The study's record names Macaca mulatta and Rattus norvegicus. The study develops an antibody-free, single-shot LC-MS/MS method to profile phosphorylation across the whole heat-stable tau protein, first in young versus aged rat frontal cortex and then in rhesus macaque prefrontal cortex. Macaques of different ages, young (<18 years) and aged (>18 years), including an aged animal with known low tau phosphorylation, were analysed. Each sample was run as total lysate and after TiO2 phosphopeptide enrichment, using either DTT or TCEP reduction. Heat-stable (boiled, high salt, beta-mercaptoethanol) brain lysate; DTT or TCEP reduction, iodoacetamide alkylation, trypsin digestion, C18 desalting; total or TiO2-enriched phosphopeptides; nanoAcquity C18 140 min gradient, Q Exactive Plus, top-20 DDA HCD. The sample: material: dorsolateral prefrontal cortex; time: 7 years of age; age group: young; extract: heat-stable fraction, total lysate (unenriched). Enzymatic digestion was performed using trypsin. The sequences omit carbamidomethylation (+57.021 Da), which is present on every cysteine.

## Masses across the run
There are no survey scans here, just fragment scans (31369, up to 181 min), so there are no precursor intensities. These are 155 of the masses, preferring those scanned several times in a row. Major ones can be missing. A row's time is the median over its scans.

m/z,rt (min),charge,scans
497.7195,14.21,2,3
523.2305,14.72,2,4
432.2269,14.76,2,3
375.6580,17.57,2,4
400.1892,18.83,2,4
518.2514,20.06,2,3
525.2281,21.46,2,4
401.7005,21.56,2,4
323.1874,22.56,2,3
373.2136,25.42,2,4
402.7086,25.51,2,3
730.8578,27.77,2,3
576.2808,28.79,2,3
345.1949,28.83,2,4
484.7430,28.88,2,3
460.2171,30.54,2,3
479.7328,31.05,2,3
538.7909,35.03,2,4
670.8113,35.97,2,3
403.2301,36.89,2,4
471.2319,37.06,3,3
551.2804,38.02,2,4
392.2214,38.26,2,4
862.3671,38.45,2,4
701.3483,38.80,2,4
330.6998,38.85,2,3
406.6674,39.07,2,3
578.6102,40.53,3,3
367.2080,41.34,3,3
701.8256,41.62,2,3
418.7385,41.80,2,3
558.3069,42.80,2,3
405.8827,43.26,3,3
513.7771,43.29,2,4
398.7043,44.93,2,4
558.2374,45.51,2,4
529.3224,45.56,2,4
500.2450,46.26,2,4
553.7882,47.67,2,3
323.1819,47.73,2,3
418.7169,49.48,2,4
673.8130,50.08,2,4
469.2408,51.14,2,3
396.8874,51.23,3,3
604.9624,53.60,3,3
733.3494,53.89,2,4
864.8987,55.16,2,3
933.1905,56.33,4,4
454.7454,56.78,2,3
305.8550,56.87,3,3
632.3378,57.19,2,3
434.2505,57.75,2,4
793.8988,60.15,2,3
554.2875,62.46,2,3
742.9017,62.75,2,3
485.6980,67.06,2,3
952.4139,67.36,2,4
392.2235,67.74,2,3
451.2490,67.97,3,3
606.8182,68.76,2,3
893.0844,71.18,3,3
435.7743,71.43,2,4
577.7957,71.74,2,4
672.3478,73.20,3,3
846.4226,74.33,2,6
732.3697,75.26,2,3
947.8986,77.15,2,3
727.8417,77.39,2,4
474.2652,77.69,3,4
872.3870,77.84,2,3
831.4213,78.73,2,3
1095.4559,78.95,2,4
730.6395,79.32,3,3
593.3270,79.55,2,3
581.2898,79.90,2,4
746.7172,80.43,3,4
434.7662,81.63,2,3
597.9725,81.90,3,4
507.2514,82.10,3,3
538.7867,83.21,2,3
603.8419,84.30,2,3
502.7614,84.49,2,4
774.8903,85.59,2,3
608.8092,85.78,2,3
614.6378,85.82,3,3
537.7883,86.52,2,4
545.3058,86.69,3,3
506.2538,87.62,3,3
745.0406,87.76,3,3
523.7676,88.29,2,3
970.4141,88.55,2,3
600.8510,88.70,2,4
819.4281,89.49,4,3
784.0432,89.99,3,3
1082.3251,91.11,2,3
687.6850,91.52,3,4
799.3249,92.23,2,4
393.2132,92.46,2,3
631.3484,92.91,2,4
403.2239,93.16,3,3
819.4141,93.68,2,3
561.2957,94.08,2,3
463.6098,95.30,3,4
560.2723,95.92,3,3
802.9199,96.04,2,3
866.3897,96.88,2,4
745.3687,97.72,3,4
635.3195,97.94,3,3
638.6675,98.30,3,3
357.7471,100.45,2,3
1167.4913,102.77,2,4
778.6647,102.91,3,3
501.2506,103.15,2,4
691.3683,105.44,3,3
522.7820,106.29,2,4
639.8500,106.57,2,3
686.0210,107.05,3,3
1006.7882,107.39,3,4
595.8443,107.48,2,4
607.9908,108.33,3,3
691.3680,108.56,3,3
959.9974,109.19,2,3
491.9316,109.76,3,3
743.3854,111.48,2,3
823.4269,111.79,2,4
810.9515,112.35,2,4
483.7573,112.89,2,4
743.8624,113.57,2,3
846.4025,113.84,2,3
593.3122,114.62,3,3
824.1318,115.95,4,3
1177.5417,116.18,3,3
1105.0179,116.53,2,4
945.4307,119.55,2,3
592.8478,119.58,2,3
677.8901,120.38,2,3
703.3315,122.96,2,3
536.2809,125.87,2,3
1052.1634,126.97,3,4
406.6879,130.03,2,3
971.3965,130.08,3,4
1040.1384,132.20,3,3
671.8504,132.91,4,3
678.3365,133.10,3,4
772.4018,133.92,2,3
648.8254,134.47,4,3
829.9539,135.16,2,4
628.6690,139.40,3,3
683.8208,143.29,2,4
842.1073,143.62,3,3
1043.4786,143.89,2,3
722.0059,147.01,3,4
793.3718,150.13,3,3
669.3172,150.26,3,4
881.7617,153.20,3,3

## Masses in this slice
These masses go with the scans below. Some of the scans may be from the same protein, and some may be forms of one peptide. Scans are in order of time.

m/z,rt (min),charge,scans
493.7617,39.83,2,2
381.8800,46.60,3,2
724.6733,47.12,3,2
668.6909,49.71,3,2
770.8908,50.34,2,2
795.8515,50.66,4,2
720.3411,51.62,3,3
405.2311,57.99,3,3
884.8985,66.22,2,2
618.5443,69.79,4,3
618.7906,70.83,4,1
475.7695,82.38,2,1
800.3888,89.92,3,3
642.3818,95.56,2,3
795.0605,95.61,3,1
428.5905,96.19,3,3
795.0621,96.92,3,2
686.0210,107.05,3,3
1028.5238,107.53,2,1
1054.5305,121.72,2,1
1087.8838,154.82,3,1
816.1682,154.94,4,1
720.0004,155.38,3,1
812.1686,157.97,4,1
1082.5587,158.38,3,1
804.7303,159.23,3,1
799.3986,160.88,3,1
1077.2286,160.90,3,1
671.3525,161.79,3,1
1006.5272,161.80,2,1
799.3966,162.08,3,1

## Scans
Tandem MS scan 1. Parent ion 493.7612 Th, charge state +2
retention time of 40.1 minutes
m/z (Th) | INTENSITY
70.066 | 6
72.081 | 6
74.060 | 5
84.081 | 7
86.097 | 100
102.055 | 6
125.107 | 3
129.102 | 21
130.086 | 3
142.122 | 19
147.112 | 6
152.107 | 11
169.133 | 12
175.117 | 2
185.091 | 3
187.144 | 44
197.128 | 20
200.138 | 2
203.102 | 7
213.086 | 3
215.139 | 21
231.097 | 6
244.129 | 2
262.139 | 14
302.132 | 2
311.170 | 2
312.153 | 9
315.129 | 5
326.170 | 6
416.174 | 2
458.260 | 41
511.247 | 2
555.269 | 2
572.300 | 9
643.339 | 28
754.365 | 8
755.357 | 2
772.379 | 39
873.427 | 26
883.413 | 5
Best hit: LTEANPVDK
Match confidence: 99%
Fragment assignments: 70.066 = imm. P | 72.081 = imm. V | 74.060 = imm. T | 84.081 = imm. K-NH3 | 86.097 = imm. L/I | 102.055 = imm. E | 129.102 = y1-H2O+ | 130.086 = y1-NH3+ | 147.112 = y1+ | 187.144 = a2+ | 197.128 = b2-H2O+ | 203.102 = int. TE-CO | 213.086 = int. TE-H2O | 215.139 = b2+ | 231.097 = int. TE | 244.129 = y2-H2O+ | 262.139 = y2+ | 302.132 = int. TEA | 311.170 = int. NPV | 312.153 = int. PVD | 315.129 = int. EAN | 326.170 = b3-H2O+ | 416.174 = int. TEAN | 458.260 = y4+ | 511.247 = b5-H2O+ | 572.300 = y5+ | 643.339 = y6+ | 754.365 = y7-H2O+ | 755.357 = y7-NH3+ | 772.379 = y7+ | 873.427 = y8+

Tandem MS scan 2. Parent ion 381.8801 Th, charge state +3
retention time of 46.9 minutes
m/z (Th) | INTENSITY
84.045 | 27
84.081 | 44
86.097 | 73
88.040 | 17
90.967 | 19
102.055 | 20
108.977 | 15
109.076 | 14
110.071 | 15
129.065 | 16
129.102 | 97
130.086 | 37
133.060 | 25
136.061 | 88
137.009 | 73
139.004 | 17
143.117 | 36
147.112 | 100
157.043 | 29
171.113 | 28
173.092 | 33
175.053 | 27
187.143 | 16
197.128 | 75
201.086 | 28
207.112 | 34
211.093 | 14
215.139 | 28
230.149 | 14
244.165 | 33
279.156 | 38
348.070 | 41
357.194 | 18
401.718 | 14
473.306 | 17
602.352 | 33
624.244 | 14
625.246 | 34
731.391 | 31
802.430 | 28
Best hit: EIVAEETKPK
Match confidence: 99%
Fragment assignments: 84.045 = imm. E-H2O | 84.081 = imm. K-NH3 | 86.097 = imm. L/I | 102.055 = a1+ | 129.102 = y1-H2O+ | 130.086 = y1-NH3+ | 147.112 = y1+ | 215.139 = a2+ | 244.165 = y2+ | 357.194 = y6-H2O++ | 401.718 = y7++ | 473.306 = y4+ | 602.352 = y5+ | 731.391 = y6+ | 802.430 = y7+

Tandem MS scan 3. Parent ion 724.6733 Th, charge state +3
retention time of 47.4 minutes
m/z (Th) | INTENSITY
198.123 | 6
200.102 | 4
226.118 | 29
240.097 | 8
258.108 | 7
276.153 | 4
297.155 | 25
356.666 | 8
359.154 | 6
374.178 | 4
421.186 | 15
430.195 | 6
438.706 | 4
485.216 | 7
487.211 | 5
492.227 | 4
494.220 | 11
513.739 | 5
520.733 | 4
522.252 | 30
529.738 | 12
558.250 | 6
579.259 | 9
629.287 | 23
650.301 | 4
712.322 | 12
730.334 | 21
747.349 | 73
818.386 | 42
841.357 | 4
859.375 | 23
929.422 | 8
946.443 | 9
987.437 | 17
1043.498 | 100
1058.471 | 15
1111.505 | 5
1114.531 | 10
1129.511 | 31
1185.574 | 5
Best hit: KGEGDAATEQAAPQAPASSEEK
Match confidence: 99%
Fragment assignments: 198.123 = int. PQ-CO | 200.102 = int. QA | 226.118 = int. PQ | 240.097 = int. EQ-H2O | 258.108 = int. EQ | 276.153 = y2+ | 297.155 = b3-H2O+ | 356.666 = b8-H2O++ | 359.154 = int. TEQ | 374.178 = y7++ | 421.186 = b9-H2O++ | 430.195 = b9++ | 485.216 = b10-H2O++ | 487.211 = b5+ | 492.227 = y4+ | 494.220 = b10++ | 513.739 = y10-NH3++ | 520.733 = b11-H2O++ | 522.252 = y10++ | 529.738 = b11++ | 558.250 = b6+ | 579.259 = y5+ | 629.287 = b7+ | 650.301 = y6+ | 712.322 = b8-H2O+ | 730.334 = b8+ | 747.349 = y7+ | 818.386 = y8+ | 859.375 = b9+ | 929.422 = y19++ | 946.443 = y9+ | 987.437 = b10+ | 1043.498 = y10+ | 1058.471 = b11+ | 1111.505 = b12-H2O+ | 1114.531 = y11+ | 1129.511 = b12+ | 1185.574 = y12+

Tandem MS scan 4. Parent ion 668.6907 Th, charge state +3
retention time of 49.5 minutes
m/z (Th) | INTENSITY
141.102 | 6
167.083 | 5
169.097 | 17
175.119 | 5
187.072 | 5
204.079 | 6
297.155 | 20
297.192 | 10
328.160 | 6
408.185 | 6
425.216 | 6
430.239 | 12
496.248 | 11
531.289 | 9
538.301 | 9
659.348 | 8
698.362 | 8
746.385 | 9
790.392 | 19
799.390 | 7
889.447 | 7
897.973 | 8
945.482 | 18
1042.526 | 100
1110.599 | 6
Best hit: IPAQQAGPAKPSAQQTGPTR
Match confidence: 90%
Fragment assignments: 141.102 = int. PA-CO | 169.097 = int. PA | 175.119 = y1+ | 297.155 = int. PAQ | 297.192 = int. PAK | 328.160 = int. AQQ | 425.216 = int. PAQQ | 430.239 = y4+ | 496.248 = int. PAQQA | 531.289 = y5+ | 538.301 = b5+ | 659.348 = y6+ | 698.362 = y14++ | 746.385 = b8-NH3+ | 945.482 = y9+ | 1042.526 = y10+

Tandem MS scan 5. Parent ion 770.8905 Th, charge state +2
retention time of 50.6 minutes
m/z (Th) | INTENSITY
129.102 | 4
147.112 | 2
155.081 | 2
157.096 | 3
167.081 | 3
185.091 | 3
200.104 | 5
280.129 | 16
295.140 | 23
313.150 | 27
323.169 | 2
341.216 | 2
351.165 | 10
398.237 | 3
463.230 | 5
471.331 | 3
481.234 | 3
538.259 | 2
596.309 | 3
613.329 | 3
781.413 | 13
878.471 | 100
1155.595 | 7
Best hit: (-17.03)-QAPAPSQPPASQGPPK
Match confidence: 99%
Fragment assignments: 129.102 = y1-H2O+ | 147.112 = y1+ | 155.081 = a2+ | 157.096 = int. PS-CO | 167.081 = int. PS-H2O | 185.091 = int. PS | 280.129 = b3+ | 295.140 = int. PSQ-H2O | 313.150 = int. PSQ | 323.169 = a4+ | 341.216 = y3+ | 351.165 = b4+ | 398.237 = y4+ | 538.259 = int. PPASQG | 596.309 = y6-NH3+ | 613.329 = y6+ | 781.413 = y8+ | 878.471 = y9+

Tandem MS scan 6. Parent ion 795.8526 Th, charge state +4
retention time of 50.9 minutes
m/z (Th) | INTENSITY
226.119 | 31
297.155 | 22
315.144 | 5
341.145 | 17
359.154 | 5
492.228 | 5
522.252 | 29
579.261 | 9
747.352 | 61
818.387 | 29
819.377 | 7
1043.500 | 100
Best hit: AGET(+79.97)PSEEKKGEGDAATEQAAPQAPASSEEK
Match confidence: 20%
Other possibilities: AGETPS(+79.97)EEKKGEGDAATEQAAPQAPASSEEK, 20%; AGETPSEEKKGEGDAAT(+79.97)EQAAPQAPASSEEK, 20%
These differ only in where the modification sits.
Fragment assignments (first sequence): 226.119 = int. PQ | 297.155 = int. APQ | 341.145 = b4-H3PO4+ | 359.154 = int. TEQ | 492.228 = y4+ | 522.252 = y10++ | 579.261 = y5+ | 747.352 = y7+ | 818.387 = y8+ | 1043.500 = y10+

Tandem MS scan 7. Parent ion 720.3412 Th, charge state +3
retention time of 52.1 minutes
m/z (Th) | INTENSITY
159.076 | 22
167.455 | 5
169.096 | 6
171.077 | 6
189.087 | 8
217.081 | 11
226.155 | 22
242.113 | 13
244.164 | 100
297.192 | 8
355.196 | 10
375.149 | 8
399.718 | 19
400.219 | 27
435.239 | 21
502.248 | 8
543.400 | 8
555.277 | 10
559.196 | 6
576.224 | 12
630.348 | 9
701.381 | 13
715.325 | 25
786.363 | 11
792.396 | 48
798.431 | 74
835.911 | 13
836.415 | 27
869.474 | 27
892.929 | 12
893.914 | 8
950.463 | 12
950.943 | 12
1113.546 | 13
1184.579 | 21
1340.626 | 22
Best hit: ASTDNSPSSKAEDAPAKEEPK
Match confidence: 99%
Fragment assignments: 159.076 = b2+ | 169.096 = int. AP | 171.077 = int. ST-H2O | 189.087 = int. ST | 217.081 = int. TD | 226.155 = y2-H2O+ | 242.113 = b3-H2O+ | 244.164 = y2+ | 297.192 = int. PAK | 355.196 = y3-H2O+ | 375.149 = b4+ | 399.718 = y7++ | 400.219 = int. PSSK | 435.239 = y8++ | 502.248 = y4+ | 555.277 = int. PAKEE | 559.196 = b6-NH3+ | 576.224 = b6+ | 630.348 = y5+ | 701.381 = y6+ | 792.396 = y15++ | 798.431 = y7+ | 835.911 = y16++ | 869.474 = y8+ | 892.929 = y17++ | 893.914 = b18++ | 950.463 = y18++ | 1113.546 = y10+ | 1184.579 = y11+

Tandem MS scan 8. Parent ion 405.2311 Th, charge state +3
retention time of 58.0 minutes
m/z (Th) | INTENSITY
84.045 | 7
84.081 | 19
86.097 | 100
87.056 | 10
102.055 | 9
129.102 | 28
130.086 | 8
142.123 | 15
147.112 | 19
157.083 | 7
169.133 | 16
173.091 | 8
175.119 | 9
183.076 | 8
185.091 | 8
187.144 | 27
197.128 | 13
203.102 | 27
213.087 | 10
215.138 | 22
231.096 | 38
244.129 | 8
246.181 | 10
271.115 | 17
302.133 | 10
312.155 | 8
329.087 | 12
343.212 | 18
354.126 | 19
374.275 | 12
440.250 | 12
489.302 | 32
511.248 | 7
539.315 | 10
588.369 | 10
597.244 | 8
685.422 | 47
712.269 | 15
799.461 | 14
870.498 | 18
Relative to scan 1, the neutral mass is about 227.16 Da heavier. The peaks in common include scan 1's b2+ and y1+. Shifted by that mass: that scan's y2+ to 489.302 (y4+ here), y4+ to 685.422 (y6+ here), y5+ to 799.461 (y7+ here), y6+ to 870.498 (y8+ here).
Best hit: LTEANPVDKVK
Match confidence: 99%
Fragment assignments: 84.045 = imm. E-H2O | 84.081 = imm. K-NH3 | 86.097 = imm. L/I | 87.056 = imm. N | 102.055 = imm. E | 129.102 = y1-H2O+ | 130.086 = y1-NH3+ | 147.112 = y1+ | 187.144 = a2+ | 197.128 = b2-H2O+ | 203.102 = int. TE-CO | 213.087 = int. TE-H2O | 215.138 = b2+ | 231.096 = int. TE | 244.129 = int. DK | 246.181 = y2+ | 302.133 = int. TEA | 312.155 = int. PVD | 343.212 = y6++ | 374.275 = y3+ | 440.250 = int. PVDK | 489.302 = y4+ | 511.248 = b5-H2O+ | 539.315 = int. PVDKV | 588.369 = y5+ | 685.422 = y6+ | 799.461 = y7+ | 870.498 = y8+

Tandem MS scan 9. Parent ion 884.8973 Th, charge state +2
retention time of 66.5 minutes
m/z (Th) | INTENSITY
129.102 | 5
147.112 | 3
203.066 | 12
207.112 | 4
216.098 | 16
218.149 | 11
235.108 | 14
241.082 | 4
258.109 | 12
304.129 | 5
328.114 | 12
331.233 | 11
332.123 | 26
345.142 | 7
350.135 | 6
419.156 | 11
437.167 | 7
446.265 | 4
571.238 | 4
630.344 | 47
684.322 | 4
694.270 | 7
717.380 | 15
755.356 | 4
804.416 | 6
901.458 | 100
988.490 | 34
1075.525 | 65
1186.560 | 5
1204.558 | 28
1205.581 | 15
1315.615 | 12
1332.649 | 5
Best hit: DSFSQESSPSSPSDLAK
Match confidence: 99%
Fragment assignments: 129.102 = y1-H2O+ | 147.112 = y1+ | 203.066 = b2+ | 207.112 = int. SF-CO | 216.098 = int. SQ | 218.149 = y2+ | 235.108 = int. SF | 258.109 = int. QE | 331.233 = y3+ | 332.123 = b3-H2O+ | 345.142 = int. SQE | 350.135 = b3+ | 419.156 = b4-H2O+ | 437.167 = b4+ | 446.265 = y4+ | 571.238 = int. PSSPSD | 630.344 = y6+ | 694.270 = b6+ | 717.380 = y7+ | 804.416 = y8+ | 901.458 = y9+ | 988.490 = y10+ | 1075.525 = y11+ | 1186.560 = y12-H2O+ | 1204.558 = y12+ | 1315.615 = y13-NH3+ | 1332.649 = y13+

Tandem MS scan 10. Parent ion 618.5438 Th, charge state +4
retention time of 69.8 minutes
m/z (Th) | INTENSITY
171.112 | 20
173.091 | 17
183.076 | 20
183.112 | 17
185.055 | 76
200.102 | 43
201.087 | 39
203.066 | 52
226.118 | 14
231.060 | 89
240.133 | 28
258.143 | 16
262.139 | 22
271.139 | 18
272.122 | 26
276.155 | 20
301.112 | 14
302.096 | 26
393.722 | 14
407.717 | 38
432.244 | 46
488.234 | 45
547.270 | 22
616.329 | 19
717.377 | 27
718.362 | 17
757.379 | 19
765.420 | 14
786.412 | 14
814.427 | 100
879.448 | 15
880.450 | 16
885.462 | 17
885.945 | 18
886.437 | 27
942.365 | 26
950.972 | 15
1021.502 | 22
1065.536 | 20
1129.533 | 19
Best hit: DDAQAAEAEANKKDEAPVADGVEK
Match confidence: 90%
Fragment assignments: 171.112 = int. VA | 173.091 = int. AE-CO | 183.076 = int. AE-H2O | 200.102 = int. AQ | 201.087 = int. AE | 203.066 = a2+ | 231.060 = b2+ | 258.143 = y2-H2O+ | 271.139 = int. AQA | 272.122 = int. AAE | 276.155 = y2+ | 302.096 = b3+ | 407.717 = y8++ | 432.244 = y4+ | 547.270 = y5+ | 717.377 = y7+ | 814.427 = y8+ | 885.462 = y9+ | 885.945 = y17++ | 1021.502 = y20++ | 1129.533 = y11+

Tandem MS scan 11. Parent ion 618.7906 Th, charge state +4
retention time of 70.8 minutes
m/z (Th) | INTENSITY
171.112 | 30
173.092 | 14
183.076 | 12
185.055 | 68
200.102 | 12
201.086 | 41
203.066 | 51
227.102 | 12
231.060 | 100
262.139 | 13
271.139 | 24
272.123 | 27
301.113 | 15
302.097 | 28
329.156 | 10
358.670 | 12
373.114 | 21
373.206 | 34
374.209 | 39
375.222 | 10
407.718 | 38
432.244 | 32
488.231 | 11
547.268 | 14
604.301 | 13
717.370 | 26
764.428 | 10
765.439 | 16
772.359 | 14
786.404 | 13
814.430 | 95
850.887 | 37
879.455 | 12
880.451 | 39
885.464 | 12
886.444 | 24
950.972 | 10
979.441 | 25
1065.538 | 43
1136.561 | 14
Relative to scan 10, this peptide measures about 0.99 Da heavier. The peaks in common include that scan's b2+, b3+, y4+, y5+, y7+, y8+, y8++ and y9+. Shifted by that mass, divided by the ion's charge: that scan's y17++ to 886.444.
Best hit: DDAQAAEAEAN(+0.98)KKDEAPVADGVEK
Match confidence: 75%
Fragment assignments: 171.112 = int. VA | 173.092 = int. AE-CO | 183.076 = int. AE-H2O | 200.102 = int. AQ | 201.086 = int. AE | 203.066 = a2+ | 231.060 = b2+ | 271.139 = int. AQA | 272.123 = int. AAE | 302.097 = b3+ | 375.222 = y3+ | 407.718 = y8++ | 432.244 = y4+ | 547.268 = y5+ | 717.370 = y7+ | 786.404 = y15++ | 814.430 = y8+ | 885.464 = y9+ | 886.444 = y17++ | 950.972 = y18++

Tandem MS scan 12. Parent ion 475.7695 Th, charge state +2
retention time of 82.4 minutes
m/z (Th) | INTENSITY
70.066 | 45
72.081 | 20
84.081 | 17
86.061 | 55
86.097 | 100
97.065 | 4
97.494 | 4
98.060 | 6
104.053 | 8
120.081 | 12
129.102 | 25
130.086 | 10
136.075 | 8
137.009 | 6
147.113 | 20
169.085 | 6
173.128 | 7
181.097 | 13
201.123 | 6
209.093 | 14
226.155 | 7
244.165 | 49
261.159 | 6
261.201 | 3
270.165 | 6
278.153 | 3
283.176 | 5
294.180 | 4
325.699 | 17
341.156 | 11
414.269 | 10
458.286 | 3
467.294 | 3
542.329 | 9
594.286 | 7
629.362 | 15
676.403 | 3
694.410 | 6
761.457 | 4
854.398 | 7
Best hit: (-17.03)-QPLSQGLPK
Match confidence: 99%
Fragment assignments: 70.066 = imm. P | 84.081 = imm. K-NH3 | 86.097 = imm. L/I | 129.102 = y1-H2O+ | 130.086 = y1-NH3+ | 147.113 = y1+ | 173.128 = int. LS-CO | 181.097 = a2+ | 201.123 = int. LS | 209.093 = b2+ | 226.155 = y2-H2O+ | 244.165 = y2+ | 294.180 = a3+ | 414.269 = y4+ | 542.329 = y5+ | 594.286 = b6+ | 629.362 = y6+

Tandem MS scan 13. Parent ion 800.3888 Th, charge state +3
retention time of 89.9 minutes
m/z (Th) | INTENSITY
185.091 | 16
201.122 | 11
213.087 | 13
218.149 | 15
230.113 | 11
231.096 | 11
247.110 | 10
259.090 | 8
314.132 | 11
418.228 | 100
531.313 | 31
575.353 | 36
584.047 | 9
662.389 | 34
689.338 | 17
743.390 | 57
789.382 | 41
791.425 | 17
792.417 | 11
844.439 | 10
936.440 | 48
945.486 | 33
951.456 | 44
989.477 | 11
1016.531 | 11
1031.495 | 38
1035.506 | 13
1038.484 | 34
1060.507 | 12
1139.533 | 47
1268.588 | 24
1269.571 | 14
Best hit: M(+15.99)VKPTTDFVSSSSATTPDIPSSK
Match confidence: 90%
Fragment assignments: 185.091 = int. PS | 213.087 = int. PD | 247.110 = b2+ | 314.132 = int. TPD | 418.228 = y4+ | 531.313 = y5+ | 743.390 = y7+ | 789.382 = b7+ | 844.439 = y8+ | 936.440 = b8+ | 945.486 = y9+ | 1016.531 = y10+ | 1035.506 = b9+

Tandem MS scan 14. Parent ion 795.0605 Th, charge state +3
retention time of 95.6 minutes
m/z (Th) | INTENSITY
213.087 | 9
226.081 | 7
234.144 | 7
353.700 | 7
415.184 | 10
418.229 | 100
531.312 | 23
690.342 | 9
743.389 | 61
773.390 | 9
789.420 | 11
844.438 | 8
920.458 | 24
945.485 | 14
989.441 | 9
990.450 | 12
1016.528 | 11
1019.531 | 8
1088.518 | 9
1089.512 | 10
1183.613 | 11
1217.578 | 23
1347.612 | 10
Relative to scan 13, this peptide measures about 15.98 Da lighter. Recurring here: that scan's y4+, y5+, y7+, y8+, y9+ and y10+. Shifted by that mass: scan 13's b7+ to 773.390, b8+ to 920.458, b9+ to 1019.531.
Best hit: MVKPTTDFVSSSSATTPDIPSSK
Match confidence: 90%
Fragment assignments: 213.087 = int. PD | 234.144 = y2+ | 415.184 = int. PTTD | 418.229 = y4+ | 531.312 = y5+ | 743.389 = y7+ | 773.390 = b7+ | 844.438 = y8+ | 920.458 = b8+ | 945.485 = y9+ | 1016.528 = y10+ | 1019.531 = b9+ | 1089.512 = b10-NH3+ | 1347.612 = y14-NH3+

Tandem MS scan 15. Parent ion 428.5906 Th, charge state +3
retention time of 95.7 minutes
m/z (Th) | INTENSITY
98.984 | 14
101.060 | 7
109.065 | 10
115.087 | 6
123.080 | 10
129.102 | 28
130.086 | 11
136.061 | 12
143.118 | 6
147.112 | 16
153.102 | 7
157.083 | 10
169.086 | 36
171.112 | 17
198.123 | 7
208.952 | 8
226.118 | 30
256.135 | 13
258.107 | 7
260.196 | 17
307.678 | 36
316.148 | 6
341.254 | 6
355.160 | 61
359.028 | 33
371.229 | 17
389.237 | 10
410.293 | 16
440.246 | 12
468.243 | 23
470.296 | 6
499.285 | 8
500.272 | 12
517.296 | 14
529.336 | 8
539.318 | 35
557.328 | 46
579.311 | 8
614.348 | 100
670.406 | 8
Best hit: KLVESLPQEIK
Match confidence: 99%
Fragment assignments: 129.102 = y1-H2O+ | 130.086 = y1-NH3+ | 147.112 = y1+ | 198.123 = int. PQ-CO | 226.118 = int. PQ | 258.107 = int. QE | 260.196 = y2+ | 307.678 = y5++ | 316.148 = int. VES | 341.254 = b3+ | 355.160 = int. PQE | 371.229 = y3-H2O+ | 389.237 = y3+ | 468.243 = int. LPQE | 470.296 = b4+ | 499.285 = y4-H2O+ | 500.272 = y4-NH3+ | 517.296 = y4+ | 529.336 = a5+ | 539.318 = b5-H2O+ | 557.328 = b5+ | 614.348 = y5+ | 670.406 = b6+

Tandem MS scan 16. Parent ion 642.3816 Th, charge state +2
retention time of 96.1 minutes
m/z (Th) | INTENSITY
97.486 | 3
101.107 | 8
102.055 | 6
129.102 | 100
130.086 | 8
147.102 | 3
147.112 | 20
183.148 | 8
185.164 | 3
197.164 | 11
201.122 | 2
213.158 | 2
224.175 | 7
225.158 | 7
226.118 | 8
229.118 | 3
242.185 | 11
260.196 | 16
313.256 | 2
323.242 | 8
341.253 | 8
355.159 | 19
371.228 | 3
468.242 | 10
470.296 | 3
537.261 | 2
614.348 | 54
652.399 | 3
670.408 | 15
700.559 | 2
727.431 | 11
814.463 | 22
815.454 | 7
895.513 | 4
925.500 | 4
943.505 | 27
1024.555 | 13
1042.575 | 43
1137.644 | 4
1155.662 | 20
Same neutral mass as scan 15, at another charge and at about the same time. Shared peaks include scan 15's b3+, b4+, b6+, y1+, y2+ and y5+.
Best hit: KLVESLPQEIK
Match confidence: 99%
Fragment assignments: 101.107 = a1+ | 102.055 = imm. E | 129.102 = y1-H2O+ | 130.086 = y1-NH3+ | 147.112 = y1+ | 185.164 = int. LV-CO | 201.122 = int. SL | 213.158 = int. LV | 224.175 = b2-H2O+ | 225.158 = b2-NH3+ | 226.118 = int. PQ | 229.118 = int. VE | 242.185 = b2+ | 260.196 = y2+ | 313.256 = a3+ | 323.242 = b3-H2O+ | 341.253 = b3+ | 355.159 = int. PQE | 371.228 = y3-H2O+ | 468.242 = int. LPQE | 470.296 = b4+ | 614.348 = y5+ | 652.399 = b6-H2O+ | 670.408 = b6+ | 727.431 = y6+ | 814.463 = y7+ | 895.513 = b8+ | 925.500 = y8-H2O+ | 943.505 = y8+ | 1024.555 = b9+ | 1042.575 = y9+ | 1137.644 = b10+ | 1155.662 = y10+

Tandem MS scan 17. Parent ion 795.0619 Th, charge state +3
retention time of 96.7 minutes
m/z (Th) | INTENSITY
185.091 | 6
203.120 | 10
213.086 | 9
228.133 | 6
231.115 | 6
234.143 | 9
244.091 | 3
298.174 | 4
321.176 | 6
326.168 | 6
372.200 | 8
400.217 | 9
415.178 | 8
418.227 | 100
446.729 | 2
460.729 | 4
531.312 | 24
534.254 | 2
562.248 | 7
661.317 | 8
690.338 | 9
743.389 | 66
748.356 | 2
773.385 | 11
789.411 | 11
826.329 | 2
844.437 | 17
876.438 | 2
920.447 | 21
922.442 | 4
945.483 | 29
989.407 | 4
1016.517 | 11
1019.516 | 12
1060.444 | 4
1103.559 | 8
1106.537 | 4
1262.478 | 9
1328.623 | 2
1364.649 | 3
The same precursor as scan 14. Recurring here: scan 14's b9+, y2+, y4+, y5+, y7+, y8+, y9+ and y10+.
Best hit: MVKPTTDFVSSSSATTPDIPSSK
Match confidence: 99%
Fragment assignments: 185.091 = int. PS | 203.120 = a2+ | 213.086 = int. PD | 231.115 = b2+ | 234.143 = y2+ | 298.174 = int. IPS | 321.176 = y3+ | 326.168 = int. PDI | 372.200 = y7++ | 400.217 = y4-H2O+ | 415.178 = int. PTTD | 418.227 = y4+ | 460.729 = b8++ | 531.312 = y5+ | 562.248 = int. PTTDF | 661.317 = int. PTTDFV | 743.389 = y7+ | 773.385 = b7+ | 844.437 = y8+ | 920.447 = b8+ | 945.483 = y9+ | 1016.517 = y10+ | 1019.516 = b9+ | 1103.559 = y11+ | 1106.537 = b10+ | 1364.649 = y14+

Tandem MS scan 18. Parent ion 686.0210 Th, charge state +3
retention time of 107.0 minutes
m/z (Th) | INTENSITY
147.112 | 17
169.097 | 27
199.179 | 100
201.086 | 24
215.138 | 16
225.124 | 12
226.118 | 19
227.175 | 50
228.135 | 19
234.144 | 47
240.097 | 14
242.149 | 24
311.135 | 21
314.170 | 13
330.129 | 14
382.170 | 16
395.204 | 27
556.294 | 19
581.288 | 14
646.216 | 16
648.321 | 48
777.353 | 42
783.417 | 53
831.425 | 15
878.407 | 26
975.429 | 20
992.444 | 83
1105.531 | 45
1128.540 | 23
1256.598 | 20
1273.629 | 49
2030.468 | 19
Best hit: LLEAEVQPAINTEDADLSK
Match confidence: 99%
Fragment assignments: 147.112 = y1+ | 169.097 = int. PA | 199.179 = a2+ | 201.086 = int. EA | 226.118 = int. QP | 227.175 = b2+ | 228.135 = int. VQ | 234.144 = y2+ | 314.170 = int. LEA | 330.129 = int. EAE | 556.294 = b5+ | 648.321 = y6+ | 777.353 = y7+ | 783.417 = b7+ | 878.407 = y8+ | 975.429 = y9-NH3+ | 992.444 = y9+ | 1105.531 = y10+ | 1256.598 = y12-NH3+ | 1273.629 = y12+

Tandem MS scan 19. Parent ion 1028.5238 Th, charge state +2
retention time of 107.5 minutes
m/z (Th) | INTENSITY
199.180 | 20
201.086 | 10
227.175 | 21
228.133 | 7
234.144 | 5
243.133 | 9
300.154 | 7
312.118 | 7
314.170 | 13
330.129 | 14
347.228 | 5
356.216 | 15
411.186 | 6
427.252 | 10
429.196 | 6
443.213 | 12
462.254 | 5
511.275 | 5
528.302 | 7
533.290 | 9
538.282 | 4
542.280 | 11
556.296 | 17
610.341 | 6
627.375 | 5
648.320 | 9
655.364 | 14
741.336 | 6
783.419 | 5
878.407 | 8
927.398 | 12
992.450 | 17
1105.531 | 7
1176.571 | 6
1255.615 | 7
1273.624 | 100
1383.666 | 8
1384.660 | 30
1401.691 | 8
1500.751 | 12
Same neutral mass as scan 18, at another charge and at about the same time. Recurring here: that scan's b5+, b7+, y2+, y6+, y8+, y9+, y10+ and y12+.
Best hit: LLEAEVQPAINTEDADLSK
Match confidence: 99%
Fragment assignments: 199.180 = a2+ | 201.086 = int. EA | 227.175 = b2+ | 228.133 = int. VQ | 234.144 = y2+ | 243.133 = int. LE | 300.154 = int. AEV | 312.118 = int. EAE-H2O | 314.170 = int. LEA | 330.129 = int. EAE | 347.228 = y3+ | 356.216 = b3+ | 427.252 = b4+ | 429.196 = int. EAEV | 443.213 = int. LEAE | 462.254 = y4+ | 528.302 = a5+ | 533.290 = y5+ | 538.282 = b5-H2O+ | 556.296 = b5+ | 648.320 = y6+ | 655.364 = b6+ | 783.419 = b7+ | 878.407 = y8+ | 992.450 = y9+ | 1105.531 = y10+ | 1176.571 = y11+ | 1255.615 = y12-H2O+ | 1273.624 = y12+ | 1383.666 = y13-H2O+ | 1384.660 = y13-NH3+ | 1401.691 = y13+ | 1500.751 = y14+

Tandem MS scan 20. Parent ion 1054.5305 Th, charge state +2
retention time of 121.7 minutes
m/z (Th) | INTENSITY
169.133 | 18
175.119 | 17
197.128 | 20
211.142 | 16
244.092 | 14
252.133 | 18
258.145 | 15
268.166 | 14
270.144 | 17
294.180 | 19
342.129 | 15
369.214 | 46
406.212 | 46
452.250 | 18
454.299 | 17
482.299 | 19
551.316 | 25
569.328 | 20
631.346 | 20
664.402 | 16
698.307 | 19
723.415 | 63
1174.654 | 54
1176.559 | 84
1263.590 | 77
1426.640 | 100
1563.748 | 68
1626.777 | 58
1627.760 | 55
Best hit: LPTAVSLYSPTDEQSIMQK
Match confidence: 90%
Fragment assignments: 211.142 = b2+ | 252.133 = int. PTA-H2O | 258.145 = y2-NH3+ | 270.144 = int. PTA | 294.180 = b3-H2O+ | 369.214 = int. PTAV | 406.212 = y3+ | 482.299 = b5+ | 551.316 = b6-H2O+ | 569.328 = b6+ | 664.402 = b7-H2O+ | 1176.559 = y10+ | 1263.590 = y11+ | 1426.640 = y12+ | 1626.777 = y14+

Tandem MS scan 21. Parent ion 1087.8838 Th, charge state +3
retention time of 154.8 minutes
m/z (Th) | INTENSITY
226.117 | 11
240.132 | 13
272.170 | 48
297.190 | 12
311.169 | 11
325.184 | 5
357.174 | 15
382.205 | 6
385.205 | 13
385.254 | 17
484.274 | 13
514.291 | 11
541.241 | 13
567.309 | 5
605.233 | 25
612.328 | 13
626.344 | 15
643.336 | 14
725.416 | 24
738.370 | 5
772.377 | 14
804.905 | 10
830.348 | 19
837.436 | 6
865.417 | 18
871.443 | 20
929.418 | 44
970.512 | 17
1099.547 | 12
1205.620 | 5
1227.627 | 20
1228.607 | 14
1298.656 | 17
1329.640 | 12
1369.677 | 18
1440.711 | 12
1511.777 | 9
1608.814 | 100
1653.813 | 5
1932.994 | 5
Best hit: IQDVGLVPM(+15.99)GGVM(+15.99)PGAVPAAAAQEVVEEEIPR
Match confidence: 99%
Fragment assignments: 226.117 = int. PGA | 240.132 = int. PAA | 272.170 = y2+ | 311.169 = int. PAAA | 325.184 = int. PGAV | 357.174 = b3+ | 382.205 = int. PAAAA | 385.205 = int. DVGL | 385.254 = y3+ | 514.291 = y4+ | 605.233 = int. PM(+15.99)GGVM(+15.99) | 626.344 = b6+ | 643.336 = y5+ | 725.416 = b7+ | 772.377 = y6+ | 804.905 = y15++ | 871.443 = y7+ | 970.512 = y8+ | 1099.547 = y9+ | 1227.627 = y10+ | 1298.656 = y11+ | 1329.640 = b13+ | 1369.677 = y12+ | 1440.711 = y13+ | 1511.777 = y14+ | 1608.814 = y15+ | 1653.813 = b17+ | 1932.994 = y19+

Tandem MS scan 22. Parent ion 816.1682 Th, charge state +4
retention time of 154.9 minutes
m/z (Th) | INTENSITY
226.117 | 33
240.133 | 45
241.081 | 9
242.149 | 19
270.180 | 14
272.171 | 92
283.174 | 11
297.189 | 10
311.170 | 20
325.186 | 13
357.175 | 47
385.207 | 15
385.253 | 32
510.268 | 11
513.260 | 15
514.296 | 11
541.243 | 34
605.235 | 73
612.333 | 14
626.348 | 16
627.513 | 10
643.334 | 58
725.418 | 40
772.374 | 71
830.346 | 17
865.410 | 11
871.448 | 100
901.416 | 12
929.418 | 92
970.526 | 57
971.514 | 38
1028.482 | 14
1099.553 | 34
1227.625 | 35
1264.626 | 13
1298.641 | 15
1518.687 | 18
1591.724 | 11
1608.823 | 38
Same neutral mass as scan 21, in a different charge state and at about the same time. Recurring here: that scan's y5+, y6+, y7+, y8+, y9+, y10+, y11+ and y15+.
Best hit: IQDVGLVPM(+15.99)GGVM(+15.99)PGAVPAAAAQEVVEEEIPR
Match confidence: 98%
Fragment assignments: 226.117 = int. PGA | 240.133 = int. PAA | 242.149 = b2+ | 270.180 = int. VGL | 272.171 = y2+ | 311.170 = int. PAAA | 325.186 = int. PGAV | 357.175 = b3+ | 385.207 = int. DVGL | 385.253 = y3+ | 510.268 = int. PAAAAQ | 513.260 = b5+ | 514.296 = y4+ | 605.235 = int. PM(+15.99)GGVM(+15.99) | 626.348 = b6+ | 643.334 = y5+ | 725.418 = b7+ | 772.374 = y6+ | 871.448 = y7+ | 970.526 = y8+ | 1099.553 = y9+ | 1227.625 = y10+ | 1298.641 = y11+ | 1608.823 = y15+

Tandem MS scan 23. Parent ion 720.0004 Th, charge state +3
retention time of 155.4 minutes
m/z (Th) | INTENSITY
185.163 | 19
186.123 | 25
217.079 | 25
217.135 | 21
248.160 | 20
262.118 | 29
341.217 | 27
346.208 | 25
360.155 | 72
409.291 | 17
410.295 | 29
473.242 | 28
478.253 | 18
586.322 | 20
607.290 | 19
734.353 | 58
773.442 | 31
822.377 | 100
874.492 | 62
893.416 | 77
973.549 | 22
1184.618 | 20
Best hit: FNPFDLISDSEASQEETTK
Match confidence: 90%
Fragment assignments: 217.079 = int. SE | 248.160 = y2+ | 262.118 = b2+ | 360.155 = int. PFD | 478.253 = y4+ | 586.322 = int. PFDLI | 607.290 = y5+ | 734.353 = b6+ | 822.377 = y7+ | 893.416 = y8+

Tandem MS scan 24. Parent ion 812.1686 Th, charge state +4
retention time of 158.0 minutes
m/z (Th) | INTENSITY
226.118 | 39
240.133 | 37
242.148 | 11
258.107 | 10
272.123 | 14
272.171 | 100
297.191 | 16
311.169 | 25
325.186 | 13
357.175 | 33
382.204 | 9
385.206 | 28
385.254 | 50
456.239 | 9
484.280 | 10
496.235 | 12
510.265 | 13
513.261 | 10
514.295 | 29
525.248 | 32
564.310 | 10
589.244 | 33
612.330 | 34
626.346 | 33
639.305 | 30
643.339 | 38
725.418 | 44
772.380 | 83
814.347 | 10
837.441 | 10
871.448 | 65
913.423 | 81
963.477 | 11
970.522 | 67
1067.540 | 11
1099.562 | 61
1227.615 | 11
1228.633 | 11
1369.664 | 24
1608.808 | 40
Relative to scan 21, this peptide measures about 15.98 Da lighter. Recurring here: that scan's y4+, y5+, y6+, y7+, y8+, y9+, y10+ and y15+.
Best hit: IQDVGLVPMGGVM(+15.99)PGAVPAAAAQEVVEEEIPR
Match confidence: 70%
Other possibilities: IQDVGLVPM(+15.99)GGVMPGAVPAAAAQEVVEEEIPR, 25%
These differ only in where the modification sits.
Fragment assignments (first sequence): 226.118 = int. PGA | 240.133 = int. PAA | 242.148 = b2+ | 258.107 = int. QE | 272.123 = int. DVG | 272.171 = y2+ | 311.169 = int. PAAA | 325.186 = int. PGAV | 357.175 = b3+ | 382.204 = int. PAAAA | 385.206 = int. DVGL | 385.254 = y3+ | 456.239 = b4+ | 496.235 = b5-NH3+ | 510.265 = int. PAAAAQ | 513.261 = b5+ | 514.295 = y4+ | 589.244 = int. PMGGVM(+15.99) | 626.346 = b6+ | 643.339 = y5+ | 725.418 = b7+ | 772.380 = y6+ | 871.448 = y7+ | 970.522 = y8+ | 1067.540 = b11+ | 1099.562 = y9+ | 1227.615 = y10+ | 1608.808 = y15+

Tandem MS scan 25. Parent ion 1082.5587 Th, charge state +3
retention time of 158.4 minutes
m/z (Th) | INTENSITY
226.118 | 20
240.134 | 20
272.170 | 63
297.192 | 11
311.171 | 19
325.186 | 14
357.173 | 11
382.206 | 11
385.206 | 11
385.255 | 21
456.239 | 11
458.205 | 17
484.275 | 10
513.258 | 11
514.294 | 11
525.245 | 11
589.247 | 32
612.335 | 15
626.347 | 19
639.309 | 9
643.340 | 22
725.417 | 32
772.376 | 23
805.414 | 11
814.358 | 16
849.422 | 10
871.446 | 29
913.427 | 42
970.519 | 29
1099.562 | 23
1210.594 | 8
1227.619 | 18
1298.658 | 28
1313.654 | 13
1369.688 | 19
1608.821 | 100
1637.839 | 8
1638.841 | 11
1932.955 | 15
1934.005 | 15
Relative to scan 21, the neutral mass is about 15.98 Da lighter. Recurring here: that scan's y6+, y7+, y8+, y9+, y10+, y11+, y12+ and y15+. Shifted by that mass: scan 21's b13+ to 1313.654, b17+ to 1637.839.
Best hit: IQDVGLVPMGGVM(+15.99)PGAVPAAAAQEVVEEEIPR
Match confidence: 55%
Other possibilities: IQDVGLVPM(+15.99)GGVMPGAVPAAAAQEVVEEEIPR, 40%
These differ only in where the modification sits.
Fragment assignments (first sequence): 226.118 = int. PGA | 240.134 = int. PAA | 272.170 = y2+ | 311.171 = int. PAAA | 325.186 = int. PGAV | 357.173 = b3+ | 382.206 = int. PAAAA | 385.206 = int. DVGL | 385.255 = y3+ | 456.239 = b4+ | 513.258 = b5+ | 514.294 = y4+ | 589.247 = int. PMGGVM(+15.99) | 626.347 = b6+ | 643.340 = y5+ | 725.417 = b7+ | 772.376 = y6+ | 871.446 = y7+ | 970.519 = y8+ | 1099.562 = y9+ | 1210.594 = y10-NH3+ | 1227.619 = y10+ | 1298.658 = y11+ | 1313.654 = b13+ | 1369.688 = y12+ | 1608.821 = y15+ | 1637.839 = b17+ | 1638.841 = b17+ M+1

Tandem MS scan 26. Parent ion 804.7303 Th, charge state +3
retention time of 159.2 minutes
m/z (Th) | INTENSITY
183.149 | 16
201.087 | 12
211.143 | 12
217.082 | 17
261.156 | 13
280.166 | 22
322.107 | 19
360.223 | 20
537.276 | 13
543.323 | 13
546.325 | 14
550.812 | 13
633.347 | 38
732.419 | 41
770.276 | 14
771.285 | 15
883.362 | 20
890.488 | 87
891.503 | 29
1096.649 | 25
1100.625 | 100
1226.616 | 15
Best hit: SSM(+15.99)M(+15.99)PGFLSEVNPLSAVSSVVNK
Match confidence: 90%
Fragment assignments: 183.149 = int. PL-CO | 211.143 = int. PL | 217.082 = int. SE | 261.156 = y2+ | 322.107 = b3+ | 360.223 = y3+ | 546.325 = y5+ | 550.812 = y11++ | 633.347 = y6+ | 732.419 = y7+ | 770.276 = b7+ | 883.362 = b8+ | 890.488 = y9+ | 1100.625 = y11+

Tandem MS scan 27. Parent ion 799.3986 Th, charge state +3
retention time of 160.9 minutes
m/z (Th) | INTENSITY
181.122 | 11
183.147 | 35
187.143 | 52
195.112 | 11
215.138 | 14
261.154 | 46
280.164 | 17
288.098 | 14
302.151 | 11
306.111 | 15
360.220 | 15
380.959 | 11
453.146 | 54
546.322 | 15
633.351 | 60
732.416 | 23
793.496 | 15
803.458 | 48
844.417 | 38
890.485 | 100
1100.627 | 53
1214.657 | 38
Compared with scan 26, the neutral mass is about 16.00 Da lighter. Shared peaks include that scan's y2+, y3+, y5+, y6+, y7+, y9+ and y11+. Moved by the same mass: that scan's b3+ to 306.111.
Best hit: SSMM(+15.99)PGFLSEVNPLSAVSSVVNK
Match confidence: 98%
Fragment assignments: 261.154 = y2+ | 288.098 = b3-H2O+ | 306.111 = b3+ | 360.220 = y3+ | 453.146 = b4+ | 546.322 = y5+ | 633.351 = y6+ | 732.416 = y7+ | 803.458 = y8+ | 890.485 = y9+ | 1100.627 = y11+ | 1214.657 = y12+

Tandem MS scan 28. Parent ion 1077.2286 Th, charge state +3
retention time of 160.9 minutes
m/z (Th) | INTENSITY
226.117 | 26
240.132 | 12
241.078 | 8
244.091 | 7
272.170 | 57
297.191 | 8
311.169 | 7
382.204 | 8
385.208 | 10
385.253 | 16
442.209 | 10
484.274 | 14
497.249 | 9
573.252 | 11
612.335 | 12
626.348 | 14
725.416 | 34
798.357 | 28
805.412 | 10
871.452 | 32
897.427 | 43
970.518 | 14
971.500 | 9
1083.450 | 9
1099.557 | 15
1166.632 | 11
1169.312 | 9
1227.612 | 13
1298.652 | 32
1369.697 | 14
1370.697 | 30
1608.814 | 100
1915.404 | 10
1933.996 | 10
Compared with scan 21, the neutral mass is about 31.97 Da lighter. Shared peaks include that scan's y3+, y7+, y8+, y9+, y10+, y11+, y12+ and y15+.
Best hit: IQDVGLVPMGGVMPGAVPAAAAQEVVEEEIPR
Match confidence: 90%
Fragment assignments: 226.117 = int. PGA | 240.132 = int. PAA | 244.091 = int. QD | 272.170 = y2+ | 311.169 = int. PAAA | 382.204 = int. PAAAA | 385.208 = int. DVGL | 385.253 = y3+ | 442.209 = int. PMGGV | 573.252 = int. PMGGVM | 626.348 = b6+ | 725.416 = b7+ | 871.452 = y7+ | 970.518 = y8+ | 1099.557 = y9+ | 1227.612 = y10+ | 1298.652 = y11+ | 1369.697 = y12+ | 1608.814 = y15+

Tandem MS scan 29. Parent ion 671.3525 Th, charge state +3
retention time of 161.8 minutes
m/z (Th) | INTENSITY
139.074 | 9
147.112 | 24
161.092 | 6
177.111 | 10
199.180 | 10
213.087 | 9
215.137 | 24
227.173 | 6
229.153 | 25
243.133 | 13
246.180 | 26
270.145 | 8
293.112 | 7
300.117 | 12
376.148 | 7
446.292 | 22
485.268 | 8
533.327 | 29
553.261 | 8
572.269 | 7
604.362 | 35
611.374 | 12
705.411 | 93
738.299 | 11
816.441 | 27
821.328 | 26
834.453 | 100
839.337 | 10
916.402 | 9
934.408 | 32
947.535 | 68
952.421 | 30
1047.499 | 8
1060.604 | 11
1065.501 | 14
Best hit: TSEQYETLLIETASSLVK
Match confidence: 99%
Fragment assignments: 147.112 = y1+ | 161.092 = a2+ | 199.180 = int. LL-CO | 215.137 = y4-NH3++ | 227.173 = int. LL | 229.153 = y2-NH3+ | 243.133 = int. IE | 246.180 = y2+ | 293.112 = int. YE | 300.117 = b3-H2O+ | 446.292 = y4+ | 533.327 = y5+ | 604.362 = y6+ | 705.411 = y7+ | 816.441 = y8-H2O+ | 821.328 = b7-H2O+ | 834.453 = y8+ | 839.337 = b7+ | 934.408 = b8-H2O+ | 947.535 = y9+ | 952.421 = b8+ | 1047.499 = b9-H2O+ | 1065.501 = b9+

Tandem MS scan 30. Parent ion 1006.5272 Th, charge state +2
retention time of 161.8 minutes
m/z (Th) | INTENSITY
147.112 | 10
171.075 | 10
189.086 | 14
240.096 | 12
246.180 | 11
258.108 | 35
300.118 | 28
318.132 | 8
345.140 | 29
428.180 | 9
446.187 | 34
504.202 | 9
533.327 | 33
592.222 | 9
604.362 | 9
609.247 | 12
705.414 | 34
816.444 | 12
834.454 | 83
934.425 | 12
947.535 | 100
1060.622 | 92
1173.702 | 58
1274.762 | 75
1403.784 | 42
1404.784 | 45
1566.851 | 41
The same neutral mass as scan 29, at another charge and at about the same time. The peaks in common include that scan's y1+, y2+, y5+, y6+, y7+, y8+ and y9+.
Best hit: TSEQYETLLIETASSLVK
Match confidence: 99%
Fragment assignments: 147.112 = y1+ | 171.075 = b2-H2O+ | 189.086 = b2+ | 240.096 = int. EQ-H2O | 246.180 = y2+ | 258.108 = int. EQ | 300.118 = b3-H2O+ | 318.132 = b3+ | 345.140 = int. SEQ | 428.180 = b4-H2O+ | 446.187 = b4+ | 533.327 = y5+ | 592.222 = b5-NH3+ | 604.362 = y6+ | 609.247 = b5+ | 705.414 = y7+ | 816.444 = y8-H2O+ | 834.454 = y8+ | 947.535 = y9+ | 1060.622 = y10+ | 1173.702 = y11+ | 1274.762 = y12+ | 1403.784 = y13+ | 1404.784 = y13+ M+1 | 1566.851 = y14+

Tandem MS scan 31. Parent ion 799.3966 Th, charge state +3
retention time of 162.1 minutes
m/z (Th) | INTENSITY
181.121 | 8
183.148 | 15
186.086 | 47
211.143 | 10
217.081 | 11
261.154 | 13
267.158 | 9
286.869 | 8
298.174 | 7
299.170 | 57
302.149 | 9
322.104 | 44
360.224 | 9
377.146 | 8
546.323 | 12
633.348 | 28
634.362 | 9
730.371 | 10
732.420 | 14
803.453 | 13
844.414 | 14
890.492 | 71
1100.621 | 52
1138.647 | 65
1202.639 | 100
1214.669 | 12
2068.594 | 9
Same precursor as scan 27. A modification may sit on another residue here, which would move the fragments between the two sites. Shared peaks include scan 27's y3+, y5+, y6+, y7+, y8+, y9+, y11+ and y12+.
Best hit: SSM(+15.99)MPGFLSEVNPLSAVSSVVNK
Match confidence: 85%
Fragment assignments: 183.148 = int. PL-CO | 211.143 = int. PL | 217.081 = int. SE | 261.154 = y2+ | 298.174 = int. PLS | 302.149 = int. PGF | 322.104 = b3+ | 360.224 = y3+ | 546.323 = y5+ | 633.348 = y6+ | 732.420 = y7+ | 803.453 = y8+ | 890.492 = y9+ | 1100.621 = y11+ | 1214.669 = y12+

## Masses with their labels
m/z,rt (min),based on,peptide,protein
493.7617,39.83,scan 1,LTEANPVDK,SLC25A10
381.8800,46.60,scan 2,EIVAEETKPK,AKAP5
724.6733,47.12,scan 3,KGEGDAATEQAAPQAPASSEEK,Neuromodulin (G7MKD0)
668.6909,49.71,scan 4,IPAQQAGPAKPSAQQTGPTR,PCLO
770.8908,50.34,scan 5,(-17.03)-QAPAPSQPPASQGPPK,PCLO
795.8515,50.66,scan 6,AGET(+79.97)PSEEKKGEGDAATEQAAPQAPASSEEK (only a guess),"Neuromodulin (G7MKD0), if the peptide is right"
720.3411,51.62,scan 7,ASTDNSPSSKAEDAPAKEEPK,Neuromodulin (G7MKD0)
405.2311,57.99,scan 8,LTEANPVDKVK,SLC25A10
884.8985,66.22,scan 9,DSFSQESSPSSPSDLAK,PCLO
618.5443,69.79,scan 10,DDAQAAEAEANKKDEAPVADGVEK,Neuromodulin (G7MKD0)
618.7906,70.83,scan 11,DDAQAAEAEAN(+0.98)KKDEAPVADGVEK (uncertain),"Neuromodulin (G7MKD0), if the peptide is right"
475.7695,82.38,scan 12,(-17.03)-QPLSQGLPK,PCLO
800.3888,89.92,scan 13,M(+15.99)VKPTTDFVSSSSATTPDIPSSK,PCLO
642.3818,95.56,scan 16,KLVESLPQEIK,SLC25A10
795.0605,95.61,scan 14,MVKPTTDFVSSSSATTPDIPSSK,PCLO
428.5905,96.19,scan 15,KLVESLPQEIK,SLC25A10
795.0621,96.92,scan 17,MVKPTTDFVSSSSATTPDIPSSK,PCLO
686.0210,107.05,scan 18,LLEAEVQPAINTEDADLSK,AKAP5
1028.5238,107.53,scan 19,LLEAEVQPAINTEDADLSK,AKAP5
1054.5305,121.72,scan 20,LPTAVSLYSPTDEQSIMQK,PCLO
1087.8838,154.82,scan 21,IQDVGLVPM(+15.99)GGVM(+15.99)PGAVPAAAAQEVVEEEIPR,SLC25A10
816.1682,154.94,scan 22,IQDVGLVPM(+15.99)GGVM(+15.99)PGAVPAAAAQEVVEEEIPR,SLC25A10
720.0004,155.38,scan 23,FNPFDLISDSEASQEETTK,PCLO
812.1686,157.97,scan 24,IQDVGLVPMGGVM(+15.99)PGAVPAAAAQEVVEEEIPR (site uncertain),SLC25A10
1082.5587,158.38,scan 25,IQDVGLVPMGGVM(+15.99)PGAVPAAAAQEVVEEEIPR (site uncertain),SLC25A10
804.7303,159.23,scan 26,SSM(+15.99)M(+15.99)PGFLSEVNPLSAVSSVVNK,PCLO
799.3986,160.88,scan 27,SSMM(+15.99)PGFLSEVNPLSAVSSVVNK,PCLO
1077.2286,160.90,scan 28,IQDVGLVPMGGVMPGAVPAAAAQEVVEEEIPR,SLC25A10
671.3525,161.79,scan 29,TSEQYETLLIETASSLVK,AKAP5
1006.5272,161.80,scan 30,TSEQYETLLIETASSLVK,AKAP5
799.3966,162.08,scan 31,SSM(+15.99)MPGFLSEVNPLSAVSSVVNK,PCLO

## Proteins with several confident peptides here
- Scans 1, 8, 15, 16, 21, 22, 24, 25 and 28: 4 peptides of Mitochondrial dicarboxylate carrier (SLC25A10, F7H0R4). These scans cover residues 92-123, 134-144 and 163-173 of its 442 residues.
- Scans 2, 18, 19, 29 and 30: 3 peptides of A-kinase anchor protein 5 (AKAP5, H9EXM2). These scans cover residues 100-118, 298-307 and 384-401 of its 427 residues.
- Scans 3, 7 and 10: 3 peptides of Neuromodulin (EGK_11312, G7MKD0). These scans cover residues 94-117, 150-171 and 183-203 of its 275 residues. Scans 6 and 11 may belong here too.
- Scans 4, 5, 9, 12, 13, 14, 17, 20, 23, 26, 27 and 31: 8 peptides of Protein piccolo (PCLO, F7HKA9). These scans cover residues 150-191, 449-468, 558-566, 738-760, 944-959, 1373-1389 and 1864-1882 of its 5181 residues.